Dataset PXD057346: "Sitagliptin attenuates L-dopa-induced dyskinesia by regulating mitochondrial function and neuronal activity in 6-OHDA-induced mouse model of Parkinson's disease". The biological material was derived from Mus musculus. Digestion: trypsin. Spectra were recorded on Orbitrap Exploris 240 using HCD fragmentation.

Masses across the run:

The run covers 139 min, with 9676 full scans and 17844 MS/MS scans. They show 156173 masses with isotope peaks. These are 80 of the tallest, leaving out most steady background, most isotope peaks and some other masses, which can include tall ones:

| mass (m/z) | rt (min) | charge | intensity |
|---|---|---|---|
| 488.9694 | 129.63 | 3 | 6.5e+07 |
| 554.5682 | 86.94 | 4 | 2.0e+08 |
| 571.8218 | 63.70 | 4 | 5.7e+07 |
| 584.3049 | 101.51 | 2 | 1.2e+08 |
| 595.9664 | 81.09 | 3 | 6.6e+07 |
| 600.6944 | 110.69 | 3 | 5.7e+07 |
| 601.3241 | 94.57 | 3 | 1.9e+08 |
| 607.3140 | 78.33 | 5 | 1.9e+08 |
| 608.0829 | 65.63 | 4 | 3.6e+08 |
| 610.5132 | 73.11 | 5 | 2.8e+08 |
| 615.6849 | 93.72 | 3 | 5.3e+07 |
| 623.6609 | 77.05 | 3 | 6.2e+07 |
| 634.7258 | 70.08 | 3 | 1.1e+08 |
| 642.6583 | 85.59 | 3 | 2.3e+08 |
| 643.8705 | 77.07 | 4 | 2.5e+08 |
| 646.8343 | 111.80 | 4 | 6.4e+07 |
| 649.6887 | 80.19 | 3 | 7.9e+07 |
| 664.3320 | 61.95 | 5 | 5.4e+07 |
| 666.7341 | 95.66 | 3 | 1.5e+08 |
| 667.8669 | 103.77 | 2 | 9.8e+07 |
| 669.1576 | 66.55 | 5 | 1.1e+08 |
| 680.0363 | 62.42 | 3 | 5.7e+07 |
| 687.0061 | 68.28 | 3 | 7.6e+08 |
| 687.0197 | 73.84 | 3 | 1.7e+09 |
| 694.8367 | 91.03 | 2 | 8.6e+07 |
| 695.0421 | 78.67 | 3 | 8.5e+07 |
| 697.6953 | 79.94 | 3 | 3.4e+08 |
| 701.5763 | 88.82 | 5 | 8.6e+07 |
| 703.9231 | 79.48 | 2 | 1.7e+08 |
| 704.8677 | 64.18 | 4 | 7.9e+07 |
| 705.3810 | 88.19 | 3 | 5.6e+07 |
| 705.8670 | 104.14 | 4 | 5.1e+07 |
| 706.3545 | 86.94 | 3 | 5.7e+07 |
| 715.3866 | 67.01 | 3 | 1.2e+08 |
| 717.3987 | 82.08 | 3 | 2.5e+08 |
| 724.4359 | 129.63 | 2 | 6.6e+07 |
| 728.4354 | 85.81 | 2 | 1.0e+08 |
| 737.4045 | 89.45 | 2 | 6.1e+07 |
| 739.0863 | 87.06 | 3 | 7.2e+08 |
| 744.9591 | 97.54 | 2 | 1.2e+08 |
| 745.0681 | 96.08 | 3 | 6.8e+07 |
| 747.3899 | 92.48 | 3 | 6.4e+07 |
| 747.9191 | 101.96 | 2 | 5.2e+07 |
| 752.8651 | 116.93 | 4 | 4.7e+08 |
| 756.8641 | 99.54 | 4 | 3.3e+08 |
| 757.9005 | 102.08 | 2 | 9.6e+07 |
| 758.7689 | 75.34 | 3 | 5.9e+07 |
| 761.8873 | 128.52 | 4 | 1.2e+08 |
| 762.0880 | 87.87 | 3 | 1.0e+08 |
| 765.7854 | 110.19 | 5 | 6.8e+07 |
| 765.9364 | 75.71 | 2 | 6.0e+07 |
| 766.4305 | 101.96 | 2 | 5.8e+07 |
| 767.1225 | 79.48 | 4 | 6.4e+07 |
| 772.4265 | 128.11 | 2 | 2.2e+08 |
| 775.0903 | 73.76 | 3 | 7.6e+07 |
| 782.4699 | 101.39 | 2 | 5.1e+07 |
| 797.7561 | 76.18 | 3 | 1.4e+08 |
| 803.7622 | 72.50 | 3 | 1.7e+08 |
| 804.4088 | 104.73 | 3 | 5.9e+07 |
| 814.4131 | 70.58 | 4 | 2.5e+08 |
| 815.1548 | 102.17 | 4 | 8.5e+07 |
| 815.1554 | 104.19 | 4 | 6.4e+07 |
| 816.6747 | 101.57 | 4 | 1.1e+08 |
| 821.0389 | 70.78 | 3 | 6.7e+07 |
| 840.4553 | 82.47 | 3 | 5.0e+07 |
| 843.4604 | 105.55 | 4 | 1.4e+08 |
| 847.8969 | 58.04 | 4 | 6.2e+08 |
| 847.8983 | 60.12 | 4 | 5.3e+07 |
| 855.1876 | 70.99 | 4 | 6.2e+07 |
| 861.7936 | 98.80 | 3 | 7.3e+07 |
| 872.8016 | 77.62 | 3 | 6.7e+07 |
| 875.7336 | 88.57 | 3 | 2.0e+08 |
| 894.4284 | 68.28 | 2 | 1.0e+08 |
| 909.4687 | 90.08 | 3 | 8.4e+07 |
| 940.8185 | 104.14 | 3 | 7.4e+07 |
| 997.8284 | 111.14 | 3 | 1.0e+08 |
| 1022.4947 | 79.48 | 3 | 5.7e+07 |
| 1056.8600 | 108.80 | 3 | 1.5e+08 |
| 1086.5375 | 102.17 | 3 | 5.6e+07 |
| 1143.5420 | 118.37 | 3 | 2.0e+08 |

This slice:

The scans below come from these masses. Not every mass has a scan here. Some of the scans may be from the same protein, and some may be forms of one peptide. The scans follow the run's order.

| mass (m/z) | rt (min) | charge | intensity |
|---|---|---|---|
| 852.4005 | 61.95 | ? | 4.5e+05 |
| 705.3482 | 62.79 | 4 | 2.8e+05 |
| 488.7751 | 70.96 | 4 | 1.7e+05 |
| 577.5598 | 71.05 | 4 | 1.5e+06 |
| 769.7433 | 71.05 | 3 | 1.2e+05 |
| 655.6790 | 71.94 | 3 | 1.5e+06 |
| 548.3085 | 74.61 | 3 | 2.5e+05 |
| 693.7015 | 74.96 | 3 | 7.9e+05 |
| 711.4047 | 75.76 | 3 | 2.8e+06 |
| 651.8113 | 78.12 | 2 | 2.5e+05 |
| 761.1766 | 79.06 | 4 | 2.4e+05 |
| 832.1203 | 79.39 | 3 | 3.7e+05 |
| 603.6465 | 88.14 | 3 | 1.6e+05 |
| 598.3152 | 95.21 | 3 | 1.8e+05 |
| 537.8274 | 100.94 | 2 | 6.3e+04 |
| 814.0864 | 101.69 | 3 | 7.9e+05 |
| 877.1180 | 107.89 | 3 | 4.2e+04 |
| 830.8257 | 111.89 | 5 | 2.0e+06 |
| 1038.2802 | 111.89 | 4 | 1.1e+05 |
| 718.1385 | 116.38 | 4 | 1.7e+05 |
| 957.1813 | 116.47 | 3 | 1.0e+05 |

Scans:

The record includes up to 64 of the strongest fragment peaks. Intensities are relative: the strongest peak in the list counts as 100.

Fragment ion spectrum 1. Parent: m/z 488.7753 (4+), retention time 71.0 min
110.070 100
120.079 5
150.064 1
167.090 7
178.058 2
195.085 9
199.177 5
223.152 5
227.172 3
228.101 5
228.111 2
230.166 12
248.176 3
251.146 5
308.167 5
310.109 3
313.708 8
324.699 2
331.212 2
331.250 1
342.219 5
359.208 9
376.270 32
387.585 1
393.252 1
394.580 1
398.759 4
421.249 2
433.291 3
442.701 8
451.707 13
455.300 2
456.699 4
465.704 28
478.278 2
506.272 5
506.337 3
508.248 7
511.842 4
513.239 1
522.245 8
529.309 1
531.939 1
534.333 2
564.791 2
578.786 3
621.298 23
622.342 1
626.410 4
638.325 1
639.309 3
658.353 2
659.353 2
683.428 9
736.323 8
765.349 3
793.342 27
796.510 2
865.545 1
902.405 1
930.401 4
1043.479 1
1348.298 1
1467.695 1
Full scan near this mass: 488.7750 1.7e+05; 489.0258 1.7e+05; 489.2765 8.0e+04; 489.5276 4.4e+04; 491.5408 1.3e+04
Identified fragments:
376.270: y1 +K[+229.1629]
626.410: y3 +HL
313.708: y3++
683.428: y4 +G
342.219: y4++
796.510: y5 +L
398.759: y5++
455.300: y6++ +L
511.842: y7++ +L
359.208: b1 +[+229.1629]-E
506.272: b2 +F
621.298: b3 +D
736.323: b4 +N[+0.9840]
793.342: b5 +G
930.401: b6 +H
465.704: b6++
1043.479: b7 +L
522.245: b7++
578.786: b8++ +L
456.699: b6-H2O++
513.239: b7-H2O++
331.212: a1
478.278: a2
765.349: a5
902.405: a6
167.090: internal GH-CO
195.085: internal GH
199.177: internal LL-CO
223.152: internal HL-CO
227.172: internal LL
251.146: internal HL
308.167: internal GHL
310.109: internal N[+0.9840]GH
421.249: internal GHLL
110.070: imm H
120.079: imm F
230.166: intact tag
Proposed sequence: [+229.1629]-EFDN[+0.9840]GHLLLGHLK[+229.1629] (0.99)
From: E3 SUMO-protein ligase ZNF451 (Znf451, Q8C0P7)

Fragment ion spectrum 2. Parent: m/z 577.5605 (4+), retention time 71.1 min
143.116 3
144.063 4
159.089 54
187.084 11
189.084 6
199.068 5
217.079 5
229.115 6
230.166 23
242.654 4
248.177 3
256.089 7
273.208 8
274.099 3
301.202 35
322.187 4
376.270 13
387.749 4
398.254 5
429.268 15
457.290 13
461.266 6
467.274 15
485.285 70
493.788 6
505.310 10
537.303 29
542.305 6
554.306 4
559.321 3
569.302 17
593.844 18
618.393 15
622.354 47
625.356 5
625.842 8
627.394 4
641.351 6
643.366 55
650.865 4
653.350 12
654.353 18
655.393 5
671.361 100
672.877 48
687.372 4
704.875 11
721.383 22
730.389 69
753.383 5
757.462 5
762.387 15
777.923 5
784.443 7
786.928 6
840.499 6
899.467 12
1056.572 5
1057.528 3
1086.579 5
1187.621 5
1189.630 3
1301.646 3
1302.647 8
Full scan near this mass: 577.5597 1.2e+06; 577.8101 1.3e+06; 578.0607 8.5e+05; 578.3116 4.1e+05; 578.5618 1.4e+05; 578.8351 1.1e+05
Identified fragments:
376.270: y1 +K[+229.1629]
505.310: y2 +E
618.393: y3 +L
387.749: y4++ +R
461.266: y5++ +M[+15.9949]
569.302: y7++ +SE
625.842: y8++ +L
654.353: y9++ +G
704.875: y10++ +T
762.387: y11++ +D
301.202: b1 +[+229.1629]-A
398.254: b2 +P
485.285: b3 +S
671.361: b4 +W
784.443: b5 +I
899.467: b6 +D
1057.528: b8 +TG
757.462: y4-NH3
429.268: y5-CH4SO++
537.303: y7-CH4SO++
593.844: y8-CH4SO++
622.354: y9-CH4SO++
672.877: y10-CH4SO++
730.389: y11-CH4SO++
753.383: y11-H2O++
467.274: b3-H2O
653.350: b4-H2O
273.208: a1
457.290: a3
643.366: a4
189.084: internal DT-CO
199.068: internal DT-H2O
217.079: internal DT
229.115: internal ID
256.089: internal DTG-H2O
274.099: internal DTG
159.089: imm W
230.166: intact tag
Proposed sequence: [+229.1629]-APSWIDTGLSEM[+15.9949]RLEK[+229.1629] (0.99)
From: Alpha-crystallin B chain (Cryab, P23927)

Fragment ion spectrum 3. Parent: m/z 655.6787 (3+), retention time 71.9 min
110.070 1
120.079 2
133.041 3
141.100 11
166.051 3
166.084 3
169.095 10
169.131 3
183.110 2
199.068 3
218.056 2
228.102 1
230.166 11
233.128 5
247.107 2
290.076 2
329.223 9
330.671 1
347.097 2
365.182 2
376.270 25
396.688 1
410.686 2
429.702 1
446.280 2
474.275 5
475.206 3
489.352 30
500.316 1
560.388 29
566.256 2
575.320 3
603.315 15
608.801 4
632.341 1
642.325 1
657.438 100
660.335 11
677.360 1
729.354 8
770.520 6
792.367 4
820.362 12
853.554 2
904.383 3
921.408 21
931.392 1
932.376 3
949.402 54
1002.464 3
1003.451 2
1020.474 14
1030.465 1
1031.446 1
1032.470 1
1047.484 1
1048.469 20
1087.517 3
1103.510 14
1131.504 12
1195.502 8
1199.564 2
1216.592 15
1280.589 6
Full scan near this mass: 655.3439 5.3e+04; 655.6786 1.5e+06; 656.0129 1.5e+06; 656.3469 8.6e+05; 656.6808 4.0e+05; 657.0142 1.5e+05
Identified fragments:
376.270: y1 +K[+229.1629]
489.352: y2 +L
560.388: y3 +A
657.438: y4 +P
329.223: y4++
770.520: y5 +I
474.275: b4
603.315: b5 +E
660.335: b6 +G
330.671: b6++
820.362: b7 +C[+57.0215]
410.686: b7++
949.402: b8 +E
475.206: b8++
1048.469: b9 +V
1195.502: b10 +M[+15.9949]
853.554: y6-CH4SO
642.325: b6-H2O
931.392: b8-H2O
932.376: b8-NH3
1030.465: b9-H2O
1031.446: b9-NH3
1131.504: b10-CH4SO
446.280: a4
575.320: a5
632.341: a6
792.367: a7
921.408: a8
1020.474: a9
141.100: internal PA-CO
169.095: internal PA
218.056: internal GC[+57.0215]
247.107: internal VM[+15.9949]
290.076: internal C[+57.0215]E
347.097: internal EGC[+57.0215]
120.079: imm F
133.041: imm C(cam)
230.166: intact tag
Proposed sequence: RFGLEGC[+57.0215]EVM[+15.9949]IPALK[+229.1629] (0.99)
From: 2-oxoglutarate dehydrogenase-like, mitochondrial (Ogdhl, E9Q7L0)

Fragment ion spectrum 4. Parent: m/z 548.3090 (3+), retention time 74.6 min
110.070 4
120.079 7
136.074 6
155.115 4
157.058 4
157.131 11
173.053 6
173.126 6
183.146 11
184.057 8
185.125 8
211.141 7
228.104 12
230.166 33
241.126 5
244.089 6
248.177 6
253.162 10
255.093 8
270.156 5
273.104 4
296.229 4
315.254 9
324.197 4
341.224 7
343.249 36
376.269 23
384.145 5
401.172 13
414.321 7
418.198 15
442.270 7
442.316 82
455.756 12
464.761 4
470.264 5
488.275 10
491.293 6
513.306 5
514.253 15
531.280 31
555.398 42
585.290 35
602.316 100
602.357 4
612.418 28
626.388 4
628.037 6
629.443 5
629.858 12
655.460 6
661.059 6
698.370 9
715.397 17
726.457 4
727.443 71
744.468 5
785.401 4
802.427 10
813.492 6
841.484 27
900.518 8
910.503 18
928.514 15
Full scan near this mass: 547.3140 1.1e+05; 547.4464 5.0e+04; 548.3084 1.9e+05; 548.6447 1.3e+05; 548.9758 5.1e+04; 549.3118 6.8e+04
Identified fragments:
418.198: y3 +REN
531.280: y4 +I
602.316: y5 +A
715.397: y6 +L
802.427: y7 +S
343.249: b1 +[+229.1629]-L
442.316: b2 +V
555.398: b3 +L
612.418: b4 +G
727.443: b5 +D
841.484: b6 +N
928.514: b7 +S
244.089: y2-H2O
401.172: y3-NH3
514.253: y4-NH3
585.290: y5-NH3
698.370: y6-NH3
785.401: y7-NH3
910.503: b7-H2O
315.254: a1
414.321: a2
813.492: a6
900.518: a7
157.131: internal LA-CO
173.053: internal GD
185.125: internal LA
341.224: internal AIR
470.264: internal AIRE
230.166: intact tag
Proposed sequence: [+229.1629]-LVLGDNSLAIREN (0.99)
From: Aspartate aminotransferase, cytoplasmic (Got1, P05201)

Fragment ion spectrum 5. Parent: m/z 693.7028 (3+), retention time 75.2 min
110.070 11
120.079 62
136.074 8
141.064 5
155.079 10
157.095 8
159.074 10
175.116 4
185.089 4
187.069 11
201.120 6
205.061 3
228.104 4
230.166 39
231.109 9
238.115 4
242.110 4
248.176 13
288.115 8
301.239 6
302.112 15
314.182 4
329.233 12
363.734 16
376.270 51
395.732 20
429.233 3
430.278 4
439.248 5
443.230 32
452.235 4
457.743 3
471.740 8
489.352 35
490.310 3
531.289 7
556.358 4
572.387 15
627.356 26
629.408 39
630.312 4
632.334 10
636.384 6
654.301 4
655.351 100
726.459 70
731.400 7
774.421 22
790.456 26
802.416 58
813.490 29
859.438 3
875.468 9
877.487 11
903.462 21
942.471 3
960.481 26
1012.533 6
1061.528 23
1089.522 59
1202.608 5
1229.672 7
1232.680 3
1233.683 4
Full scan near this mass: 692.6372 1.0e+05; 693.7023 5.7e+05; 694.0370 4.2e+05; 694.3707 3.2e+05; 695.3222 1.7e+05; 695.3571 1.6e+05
Identified fragments:
376.270: y1 +K[+229.1629]
489.352: y2 +I
636.384: y3 +M[+15.9949]
790.456: y5 +PG
395.732: y5++
877.487: y6 +S
439.248: y6++
329.233: b1 +[+229.1629]-V
430.278: b2 +T
655.351: b5 +N[-17.0265]GA
802.416: b6 +F
903.462: b7 +T
960.481: b8 +G
1089.522: b9 +E
1202.608: b10 +I
572.387: y3-CH4SO
629.408: y4-CH4SO
726.459: y5-CH4SO
363.734: y5-CH4SO++
813.490: y6-CH4SO
942.471: b8-H2O
301.239: a1
627.356: a5
774.421: a6
875.468: a7
1061.528: a9
141.064: internal TG-H2O
155.079: internal PG
157.095: internal SP-CO
159.074: internal TG
185.089: internal SP
187.069: internal GE
201.120: internal IS
205.061: internal GM[+15.9949]
242.110: internal SPG
288.115: internal TGE
302.112: internal PGM[+15.9949]
120.079: imm F
230.166: intact tag
Proposed sequence: [+229.1629]-VTN[-17.0265]GAFTGEISPGM[+15.9949]IK[+229.1629] (0.70)
From: Triosephosphate isomerase (Tpi1, P17751), if the peptide is right

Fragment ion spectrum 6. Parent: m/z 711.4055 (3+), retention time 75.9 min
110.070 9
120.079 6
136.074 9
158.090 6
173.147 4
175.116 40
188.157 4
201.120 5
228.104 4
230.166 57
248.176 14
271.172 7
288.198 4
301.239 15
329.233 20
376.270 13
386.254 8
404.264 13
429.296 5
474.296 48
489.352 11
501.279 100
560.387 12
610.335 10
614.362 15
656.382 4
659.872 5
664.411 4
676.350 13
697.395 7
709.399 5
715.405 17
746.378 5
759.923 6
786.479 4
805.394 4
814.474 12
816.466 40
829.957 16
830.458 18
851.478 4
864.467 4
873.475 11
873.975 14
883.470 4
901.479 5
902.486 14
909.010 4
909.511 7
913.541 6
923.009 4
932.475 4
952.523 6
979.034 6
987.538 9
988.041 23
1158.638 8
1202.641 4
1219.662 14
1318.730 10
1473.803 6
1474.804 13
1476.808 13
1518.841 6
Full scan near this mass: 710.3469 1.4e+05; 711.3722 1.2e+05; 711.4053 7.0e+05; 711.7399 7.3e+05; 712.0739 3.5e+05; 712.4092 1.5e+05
Identified fragments:
175.116: y1 +R
288.198: y2 +L
474.296: y4 +SV
676.350: y6 +SD
805.394: y7 +E
1219.662: y9 +GK[+229.1629]
610.335: y9++
1318.730: y10 +V
659.872: y10++
709.399: y11++ +V
1518.841: y12 +T
759.923: y12++
816.466: y13++ +L
873.975: y14++ +N[+0.9840]
902.486: y15++ +G
329.233: b1 +[+229.1629]-V
386.254: b2 +G
501.279: b3 +N[+0.9840]
614.362: b4 +L
715.405: b5 +T
814.474: b6 +V
913.541: b7 +V
664.411: b9++ +GK[+229.1629]
829.957: b12++ +ESD
873.475: b13++ +S
923.009: b14++ +V
158.090: y1-NH3
271.172: y2-NH3
1202.641: y9-NH3
697.395: b5-H2O
864.467: b13-H2O++
301.239: a1
786.479: a6
201.120: internal TV
230.166: intact tag
830.458: b12++ isotope
Proposed sequence: [+229.1629]-VGN[+0.9840]LTVVGK[+229.1629]ESDSVLR (0.99)
From: Aspartate aminotransferase, cytoplasmic (Got1, P05201)

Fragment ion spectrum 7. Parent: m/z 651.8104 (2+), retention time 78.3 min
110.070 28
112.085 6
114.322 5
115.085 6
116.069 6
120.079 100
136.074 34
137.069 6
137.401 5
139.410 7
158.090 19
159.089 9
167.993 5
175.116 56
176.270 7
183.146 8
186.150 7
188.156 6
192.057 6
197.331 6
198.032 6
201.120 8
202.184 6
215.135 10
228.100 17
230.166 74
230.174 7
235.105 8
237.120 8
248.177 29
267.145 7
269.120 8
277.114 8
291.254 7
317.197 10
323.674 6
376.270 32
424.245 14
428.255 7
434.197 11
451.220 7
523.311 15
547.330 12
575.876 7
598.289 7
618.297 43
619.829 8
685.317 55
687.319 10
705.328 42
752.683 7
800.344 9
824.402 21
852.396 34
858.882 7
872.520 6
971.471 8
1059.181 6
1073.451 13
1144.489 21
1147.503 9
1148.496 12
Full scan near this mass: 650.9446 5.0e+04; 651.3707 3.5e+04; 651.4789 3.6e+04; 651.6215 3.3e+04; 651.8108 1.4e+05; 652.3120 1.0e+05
Identified fragments:
175.116: y1 +R
451.220: y3 +FQ[+0.9840]
598.289: y4 +F
685.317: y5 +S
800.344: y6 +D
317.197: b1 +[+229.1629]-S
618.297: b3 +WD
705.328: b4 +S
852.396: b5 +F
158.090: y1-NH3
434.197: y3-NH3
687.319: b4-H2O
824.402: a5
235.105: internal SF
277.114: internal FQ[+0.9840]
112.085: imm R-NH3
120.079: imm F
159.089: imm W
230.166: intact tag
Proposed sequence: [+229.1629]-SWDSFFQ[+0.9840]R (0.98)
From: 2-oxoglutarate dehydrogenase-like, mitochondrial (Ogdhl, E9Q7L0)

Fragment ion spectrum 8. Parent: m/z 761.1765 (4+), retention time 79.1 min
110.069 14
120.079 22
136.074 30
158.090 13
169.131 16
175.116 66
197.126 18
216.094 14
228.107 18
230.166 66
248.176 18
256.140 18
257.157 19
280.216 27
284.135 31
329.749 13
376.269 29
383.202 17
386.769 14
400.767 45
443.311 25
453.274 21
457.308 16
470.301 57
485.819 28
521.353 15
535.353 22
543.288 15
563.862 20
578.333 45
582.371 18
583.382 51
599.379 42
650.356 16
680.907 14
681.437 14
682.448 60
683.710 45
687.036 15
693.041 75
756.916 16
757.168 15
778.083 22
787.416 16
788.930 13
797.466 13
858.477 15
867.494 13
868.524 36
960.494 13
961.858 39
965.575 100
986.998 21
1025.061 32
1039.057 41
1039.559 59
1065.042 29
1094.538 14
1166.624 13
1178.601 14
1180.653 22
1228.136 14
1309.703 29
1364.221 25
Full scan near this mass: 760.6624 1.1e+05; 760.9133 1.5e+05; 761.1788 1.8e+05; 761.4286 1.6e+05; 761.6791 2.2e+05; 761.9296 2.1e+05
Identified fragments:
175.116: y1 +R
470.301: y4 +PVV
583.382: y5 +L
682.448: y6 +V
868.524: y7 +W
965.575: y8 +P
1180.653: y10 +SQ
1309.703: y11 +E
986.998: y17++
1065.042: y19++ +GV
1178.601: y21++ +NL
1228.136: y22++ +V
400.767: b3++ +[+229.1629]-K[+229.1629]VN
457.308: b4++ +L
485.819: b5++ +G
535.353: b6++ +V
563.862: b7++ +G
599.379: b8++ +A
680.907: b9++ +Y
578.333: b12+++ +RTD
650.356: b14+++ +ES
1039.057: b15++ +Q
693.041: b15+++
787.416: b17+++ +PW
158.090: y1-NH3
257.157: y2-NH3
453.274: y4-NH3
858.477: b12-NH3++
756.916: p-NH3++++
169.131: internal PV-CO
197.126: internal PV
216.094: internal SQ
256.140: internal PW-CO
284.135: internal PW
383.202: internal PWV
136.074: imm Y
230.166: intact tag
757.168: p-NH3++++ isotope
1039.559: b15++ isotope
Proposed sequence: [+229.1629]-K[+229.1629]VNLGVGAYRTDESQPWVLPVVR (0.99)
From: Aspartate aminotransferase, cytoplasmic (Got1, P05201)

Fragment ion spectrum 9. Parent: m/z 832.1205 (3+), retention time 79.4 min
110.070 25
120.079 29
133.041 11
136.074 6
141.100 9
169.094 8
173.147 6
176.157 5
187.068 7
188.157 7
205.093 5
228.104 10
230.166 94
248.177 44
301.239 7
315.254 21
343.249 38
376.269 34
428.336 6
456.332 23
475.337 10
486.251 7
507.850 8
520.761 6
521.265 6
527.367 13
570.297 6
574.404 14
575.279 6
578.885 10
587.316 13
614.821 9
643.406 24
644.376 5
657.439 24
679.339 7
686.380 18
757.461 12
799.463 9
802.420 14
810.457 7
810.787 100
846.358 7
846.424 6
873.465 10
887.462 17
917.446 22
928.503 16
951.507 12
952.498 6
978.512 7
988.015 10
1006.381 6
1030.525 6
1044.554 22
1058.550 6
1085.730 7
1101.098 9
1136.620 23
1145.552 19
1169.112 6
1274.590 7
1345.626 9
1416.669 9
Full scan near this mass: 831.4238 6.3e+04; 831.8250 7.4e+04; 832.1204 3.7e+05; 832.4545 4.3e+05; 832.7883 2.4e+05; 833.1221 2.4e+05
Identified fragments:
376.269: y1 +K[+229.1629]
475.337: y2 +V
574.404: y3 +V
343.249: b1 +[+229.1629]-I
456.332: b2 +L
527.367: b3 +A
802.420: b5 +C[+57.0215]D
917.446: b6 +D
1030.525: b7 +L
1145.552: b8 +D
1274.590: b9 +E
1345.626: b10 +A
1416.669: b11 +A
887.462: b12++ +K[+229.1629]
657.439: y4-CH4SO
1085.730: y6-CH4SO
315.254: a1
428.336: a2
810.787: p-CH4SO+++
133.041: imm C(cam)
230.166: intact tag
Proposed sequence: [+229.1629]-ILAC[+57.0215]DDLDEAAK[+229.1629]M[+15.9949]VVK[+229.1629] (0.99)
From: Succinate--CoA ligase [ADP-forming] subunit beta, mitochondrial (Sucla2, Q9Z2I9)

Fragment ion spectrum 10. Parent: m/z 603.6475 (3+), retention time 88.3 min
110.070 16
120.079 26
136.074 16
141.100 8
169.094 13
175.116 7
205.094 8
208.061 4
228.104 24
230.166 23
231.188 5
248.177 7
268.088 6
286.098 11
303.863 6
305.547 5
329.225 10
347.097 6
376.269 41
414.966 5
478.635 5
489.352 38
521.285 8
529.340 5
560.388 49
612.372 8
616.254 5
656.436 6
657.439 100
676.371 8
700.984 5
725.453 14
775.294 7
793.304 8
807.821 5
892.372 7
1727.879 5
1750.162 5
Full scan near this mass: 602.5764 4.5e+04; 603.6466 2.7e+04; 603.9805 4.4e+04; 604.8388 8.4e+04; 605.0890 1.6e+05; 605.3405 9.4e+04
Relative to scan 3, the neutral mass is about 156.09 Da lighter. Recurring here: scan 3's y1, y2, y3, y4 and y4++. Shifted by that mass: scan 3's b8 to 793.304 (b7 here), b9 to 892.372 (b8 here).
Identified fragments:
376.269: y1 +K[+229.1629]
489.352: y2 +L
560.388: y3 +A
657.439: y4 +P
329.225: y4++
205.094: b2 +FG
793.304: b7
892.372: b8 +V
775.294: b7-H2O
141.100: internal PA-CO
169.094: internal PA
347.097: internal EGC[+57.0215]
120.079: imm F
230.166: intact tag
Proposed sequence: FGLEGC[+57.0215]EVM[+15.9949]IPALK[+229.1629] (0.99)
From: 2-oxoglutarate dehydrogenase-like, mitochondrial (Ogdhl, E9Q7L0)

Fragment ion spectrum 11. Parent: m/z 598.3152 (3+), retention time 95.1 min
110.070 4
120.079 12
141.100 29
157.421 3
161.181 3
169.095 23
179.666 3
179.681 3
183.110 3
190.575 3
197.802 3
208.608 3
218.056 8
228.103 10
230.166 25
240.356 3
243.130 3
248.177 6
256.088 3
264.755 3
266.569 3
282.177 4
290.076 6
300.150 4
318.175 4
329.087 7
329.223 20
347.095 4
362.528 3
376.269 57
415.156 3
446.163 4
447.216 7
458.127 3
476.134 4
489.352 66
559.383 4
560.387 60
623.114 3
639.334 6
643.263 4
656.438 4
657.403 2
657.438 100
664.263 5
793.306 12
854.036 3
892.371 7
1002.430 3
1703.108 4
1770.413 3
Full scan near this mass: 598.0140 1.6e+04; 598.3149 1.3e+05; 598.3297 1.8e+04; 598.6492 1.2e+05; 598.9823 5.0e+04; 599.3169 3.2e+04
Relative to scan 10, the neutral mass is about 16.00 Da lighter. Shared peaks include that scan's b7, b8, y1, y2, y3, y4 and y4++.
Identified fragments:
376.269: y1 +K[+229.1629]
489.352: y2 +L
560.387: y3 +A
657.438: y4 +P
329.223: y4++
318.175: b3 +FGL
447.216: b4 +E
664.263: b6 +GC[+57.0215]
793.306: b7 +E
892.371: b8 +V
141.100: internal PA-CO
169.095: internal PA
218.056: internal GC[+57.0215]
243.130: internal LE
282.177: internal IPA
290.076: internal C[+57.0215]E
300.150: internal GLE
329.087: internal EGC[+57.0215]-H2O
347.095: internal EGC[+57.0215]
446.163: internal GC[+57.0215]EV
476.134: internal EGC[+57.0215]E
120.079: imm F
230.166: intact tag
Proposed sequence: FGLEGC[+57.0215]EVMIPALK[+229.1629] (0.99)
From: 2-oxoglutarate dehydrogenase-like, mitochondrial (Ogdhl, E9Q7L0)

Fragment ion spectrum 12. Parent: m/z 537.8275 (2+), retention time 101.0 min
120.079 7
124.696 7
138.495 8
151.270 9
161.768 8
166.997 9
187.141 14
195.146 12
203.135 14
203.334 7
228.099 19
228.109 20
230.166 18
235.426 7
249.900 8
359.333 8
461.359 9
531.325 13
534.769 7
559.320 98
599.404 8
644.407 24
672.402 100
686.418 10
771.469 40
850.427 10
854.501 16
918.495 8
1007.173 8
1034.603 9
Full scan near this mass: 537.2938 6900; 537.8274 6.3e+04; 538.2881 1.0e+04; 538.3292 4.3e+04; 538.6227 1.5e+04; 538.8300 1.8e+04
Identified fragments:
203.135: y2 +LA
559.320: b3 +[+229.1629]-LSE
672.402: b4 +I
771.469: b5 +V
854.501: b6-H2O
531.325: a3
Proposed sequence: [+229.1629]-LSEIVTLA (0.85)
From: Succinate--CoA ligase [ADP-forming] subunit beta, mitochondrial (Sucla2, Q9Z2I9)

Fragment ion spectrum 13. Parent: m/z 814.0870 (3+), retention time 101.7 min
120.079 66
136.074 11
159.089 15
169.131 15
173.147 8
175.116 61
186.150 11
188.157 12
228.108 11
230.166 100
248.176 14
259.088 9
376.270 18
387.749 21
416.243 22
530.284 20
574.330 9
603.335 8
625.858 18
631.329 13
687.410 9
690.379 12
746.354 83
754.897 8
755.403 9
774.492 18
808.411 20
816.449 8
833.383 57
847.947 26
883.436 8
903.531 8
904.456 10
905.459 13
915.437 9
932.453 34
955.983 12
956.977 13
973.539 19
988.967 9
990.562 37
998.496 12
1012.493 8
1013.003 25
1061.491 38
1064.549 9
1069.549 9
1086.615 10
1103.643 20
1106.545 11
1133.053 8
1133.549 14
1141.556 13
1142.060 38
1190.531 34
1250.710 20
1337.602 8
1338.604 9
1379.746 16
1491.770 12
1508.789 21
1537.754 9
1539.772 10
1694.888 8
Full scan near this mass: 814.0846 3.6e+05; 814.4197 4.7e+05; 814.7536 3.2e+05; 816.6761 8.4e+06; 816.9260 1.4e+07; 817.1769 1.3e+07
Identified fragments:
175.116: y1 +R
774.492: y4 +K[+229.1629]LE
387.749: y4++
903.531: y5 +E
990.562: y6 +S
1103.643: y7 +L
1250.710: y8 +F
625.858: y8++
1379.746: y9 +E
690.379: y9++
1508.789: y10 +E
754.897: y10++
1694.888: y12 +SV
847.947: y12++
905.459: y13++ +D
955.983: y14++ +T
1013.003: y15++ +N
416.243: b1 +[+229.1629]-W
530.284: b2 +N
631.329: b3 +T
746.354: b4 +D
833.383: b5 +S
932.453: b6 +V
1061.491: b7 +E
1190.531: b8 +E
1337.602: b9 +F
973.539: y6-NH3
1086.615: y7-NH3
1491.770: y10-NH3
603.335: a3
904.456: a6
808.411: p-NH3+++
259.088: internal EE
574.330: internal SEK[+229.1629]
687.410: internal LSEK[+229.1629]
120.079: imm F
159.089: imm W
230.166: intact tag
755.403: y10++ isotope
1338.604: b9 isotope
Proposed sequence: [+229.1629]-WNTDSVEEFLSEK[+229.1629]LER (0.99)
From: Selenoprotein F (Selenof, Q9ERR7)

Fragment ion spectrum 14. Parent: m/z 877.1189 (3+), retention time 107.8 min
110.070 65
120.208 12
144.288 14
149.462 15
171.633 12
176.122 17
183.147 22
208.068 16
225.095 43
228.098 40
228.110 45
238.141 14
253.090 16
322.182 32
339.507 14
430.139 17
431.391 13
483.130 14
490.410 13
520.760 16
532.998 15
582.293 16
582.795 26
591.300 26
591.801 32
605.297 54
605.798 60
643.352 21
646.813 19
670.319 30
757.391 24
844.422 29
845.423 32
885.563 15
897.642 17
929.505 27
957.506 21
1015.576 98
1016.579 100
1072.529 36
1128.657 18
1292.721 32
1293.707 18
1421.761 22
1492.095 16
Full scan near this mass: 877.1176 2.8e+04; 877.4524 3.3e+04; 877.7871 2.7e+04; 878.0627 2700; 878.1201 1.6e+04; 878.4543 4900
Identified fragments:
322.182: y2 +FR
1015.576: y9
1128.657: y10 +L
643.352: b4
757.391: b5 +N
844.422: b6 +S
957.506: b7 +L
1072.529: b8 +N[+0.9840]
605.297: b9++ +H
929.505: a7
110.070: imm H
605.798: b9++ isotope
845.423: b6 isotope
1016.579: y9 isotope
Proposed sequence: [+229.1629]-IANDNSLN[+0.9840]HEYLPILGLAEFR (0.40)
From: Aspartate aminotransferase, cytoplasmic (Got1, P05201), if the peptide is right

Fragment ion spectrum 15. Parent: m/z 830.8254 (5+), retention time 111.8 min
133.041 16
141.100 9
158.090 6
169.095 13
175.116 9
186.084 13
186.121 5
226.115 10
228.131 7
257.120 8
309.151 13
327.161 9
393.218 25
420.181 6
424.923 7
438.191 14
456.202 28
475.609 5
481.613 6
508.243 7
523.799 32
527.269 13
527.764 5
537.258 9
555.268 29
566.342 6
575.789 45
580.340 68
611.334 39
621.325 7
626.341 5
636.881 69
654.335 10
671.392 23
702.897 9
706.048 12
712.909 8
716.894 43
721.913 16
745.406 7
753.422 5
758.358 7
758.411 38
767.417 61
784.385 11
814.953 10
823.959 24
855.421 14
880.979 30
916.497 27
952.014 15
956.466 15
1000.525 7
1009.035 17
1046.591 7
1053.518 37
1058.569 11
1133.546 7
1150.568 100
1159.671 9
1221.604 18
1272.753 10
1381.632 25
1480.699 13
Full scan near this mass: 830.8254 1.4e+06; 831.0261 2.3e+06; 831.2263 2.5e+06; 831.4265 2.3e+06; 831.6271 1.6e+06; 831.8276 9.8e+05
Identified fragments:
175.116: y1 +R
393.218: y3 +FA
508.243: y4 +D
621.325: y5 +I
784.385: y6 +Y
855.421: y7 +A
956.466: y8 +T
1053.518: y9 +P
1150.568: y10 +P
575.789: y10++
1221.604: y11 +A
1381.632: y12 +C[+57.0215]
1480.699: y13 +V
1046.591: b5
523.799: b5++
1159.671: b6 +L
580.340: b6++
1272.753: b7 +I
636.881: b7++
716.894: b8++ +C[+57.0215]
767.417: b9++ +T
823.959: b10++ +L
880.979: b11++ +N
916.497: b12++ +A
952.014: b13++ +A
1009.035: b14++ +N
1058.569: b15++ +V
158.090: y1-NH3
1133.546: y10-NH3
758.411: b9-H2O++
814.953: b10-H2O++
1000.525: b14-NH3++
141.100: internal PA-CO
169.095: internal PA
186.084: internal NA
226.115: internal PAG
228.131: internal LN
257.120: internal NAA
327.161: internal PAGT
456.202: internal PAGTE
555.268: internal PAGTEV
133.041: imm C(cam)
Proposed sequence: [+229.1629]-K[+229.1629]C[+57.0215]LGELIC[+57.0215]TLNAANVPAGTEVVC[+57.0215]APPTAYIDFAR (0.99)
From: Triosephosphate isomerase (Tpi1, P17751)

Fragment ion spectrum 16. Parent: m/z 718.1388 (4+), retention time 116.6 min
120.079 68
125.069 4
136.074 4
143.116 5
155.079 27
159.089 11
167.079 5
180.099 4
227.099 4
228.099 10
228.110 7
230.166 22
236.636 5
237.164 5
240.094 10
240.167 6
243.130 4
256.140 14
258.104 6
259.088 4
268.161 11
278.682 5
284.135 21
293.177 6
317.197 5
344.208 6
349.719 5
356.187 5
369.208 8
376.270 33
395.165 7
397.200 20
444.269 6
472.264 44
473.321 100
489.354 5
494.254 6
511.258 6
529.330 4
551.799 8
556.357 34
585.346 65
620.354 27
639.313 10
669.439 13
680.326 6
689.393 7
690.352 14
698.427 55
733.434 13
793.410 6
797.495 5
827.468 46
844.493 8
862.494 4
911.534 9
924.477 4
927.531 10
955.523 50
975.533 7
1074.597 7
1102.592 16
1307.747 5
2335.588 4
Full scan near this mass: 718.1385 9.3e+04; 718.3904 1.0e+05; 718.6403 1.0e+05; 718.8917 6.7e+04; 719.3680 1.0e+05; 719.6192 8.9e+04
Identified fragments:
376.270: y1 +K[+229.1629]
473.321: y2 +P
237.164: y2++
620.354: y3 +M[+15.9949]
733.434: y4 +I
975.533: y6 +NQ
344.208: b1 +[+229.1629]-N
472.264: b2 +Q
585.346: b3 +L
698.427: b4 +L
827.468: b5 +E
955.523: b6 +Q
1102.592: b7 +F
556.357: y3-CH4SO
669.439: y4-CH4SO
797.495: y5-CH4SO
911.534: y6-CH4SO
1307.747: y9-CH4SO
444.269: a2
927.531: a6
1074.597: a7
155.079: internal PG
227.099: internal EP
240.094: internal EQ-H2O
243.130: internal LE
256.140: internal PW-CO
258.104: internal EQ
268.161: internal PGI
284.135: internal PW
356.187: internal LNQ
397.200: internal PGIE
494.254: internal PGIEP
511.258: internal PWLN
639.313: internal PWLNQ
680.326: internal PGIEPW
120.079: imm F
159.089: imm W
230.166: intact tag
Proposed sequence: [+229.1629]-NQLLEQFPGIEPWLNQIM[+15.9949]PK[+229.1629] (0.99)
From: Malignant T-cell-amplified sequence 1 (Mcts1, Q9DB27)

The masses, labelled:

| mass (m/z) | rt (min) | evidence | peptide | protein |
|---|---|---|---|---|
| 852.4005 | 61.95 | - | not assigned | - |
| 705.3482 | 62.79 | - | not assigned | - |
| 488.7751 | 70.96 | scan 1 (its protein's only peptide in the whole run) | [+229.1629]-EFDN[+0.9840]GHLLLGHLK[+229.1629] | Znf451 (rests on one peptide) |
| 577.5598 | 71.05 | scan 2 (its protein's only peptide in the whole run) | [+229.1629]-APSWIDTGLSEM[+15.9949]RLEK[+229.1629] | Cryab (rests on one peptide) |
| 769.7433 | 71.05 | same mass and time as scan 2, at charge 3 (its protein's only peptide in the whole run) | [+229.1629]-APSWIDTGLSEM[+15.9949]RLEK[+229.1629] | Cryab (rests on one peptide) |
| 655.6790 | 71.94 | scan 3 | RFGLEGC[+57.0215]EVM[+15.9949]IPALK[+229.1629] | Ogdhl |
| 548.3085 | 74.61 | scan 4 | [+229.1629]-LVLGDNSLAIREN | Got1 |
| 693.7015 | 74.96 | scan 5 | [+229.1629]-VTN[-17.0265]GAFTGEISPGM[+15.9949]IK[+229.1629] (uncertain) | Tpi1, if the peptide is right |
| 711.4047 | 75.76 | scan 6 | [+229.1629]-VGN[+0.9840]LTVVGK[+229.1629]ESDSVLR | Got1 |
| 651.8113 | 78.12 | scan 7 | [+229.1629]-SWDSFFQ[+0.9840]R | Ogdhl |
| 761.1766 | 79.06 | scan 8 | [+229.1629]-K[+229.1629]VNLGVGAYRTDESQPWVLPVVR | Got1 |
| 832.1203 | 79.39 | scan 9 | [+229.1629]-ILAC[+57.0215]DDLDEAAK[+229.1629]M[+15.9949]VVK[+229.1629] | Sucla2 |
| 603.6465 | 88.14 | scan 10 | FGLEGC[+57.0215]EVM[+15.9949]IPALK[+229.1629] | Ogdhl |
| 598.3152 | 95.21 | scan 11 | FGLEGC[+57.0215]EVMIPALK[+229.1629] | Ogdhl |
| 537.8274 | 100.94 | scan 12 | [+229.1629]-LSEIVTLA | Sucla2 |
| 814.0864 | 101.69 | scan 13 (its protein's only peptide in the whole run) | [+229.1629]-WNTDSVEEFLSEK[+229.1629]LER | Selenof (rests on one peptide) |
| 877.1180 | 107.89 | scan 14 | [+229.1629]-IANDNSLN[+0.9840]HEYLPILGLAEFR (only a guess) | Got1, if the peptide is right |
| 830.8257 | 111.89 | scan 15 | [+229.1629]-K[+229.1629]C[+57.0215]LGELIC[+57.0215]TLNAANVPAGTEVVC[+57.0215]APPTAYIDFAR | Tpi1 |
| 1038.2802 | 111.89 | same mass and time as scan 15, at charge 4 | [+229.1629]-K[+229.1629]C[+57.0215]LGELIC[+57.0215]TLNAANVPAGTEVVC[+57.0215]APPTAYIDFAR | Tpi1 |
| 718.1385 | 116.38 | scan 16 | [+229.1629]-NQLLEQFPGIEPWLNQIM[+15.9949]PK[+229.1629] | Mcts1 |
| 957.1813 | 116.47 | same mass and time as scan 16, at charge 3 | [+229.1629]-NQLLEQFPGIEPWLNQIM[+15.9949]PK[+229.1629] | Mcts1 |

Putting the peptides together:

- Scans 3, 7, 10 and 11: 3 peptides of 2-oxoglutarate dehydrogenase-like, mitochondrial (Ogdhl, E9Q7L0). These scans cover residues 69-76 and 283-297 of its 1029 residues.
- Scans 4, 6 and 8: 3 peptides of Aspartate aminotransferase, cytoplasmic (Got1, P05201). These scans cover residues 33-55, 87-99 and 268-283 of its 413 residues. Scan 14 may belong here too.
- Scans 9 and 12: 2 peptides of Succinate--CoA ligase [ADP-forming] subunit beta, mitochondrial (Sucla2, Q9Z2I9). These scans cover residues 427-450 of its 463 residues.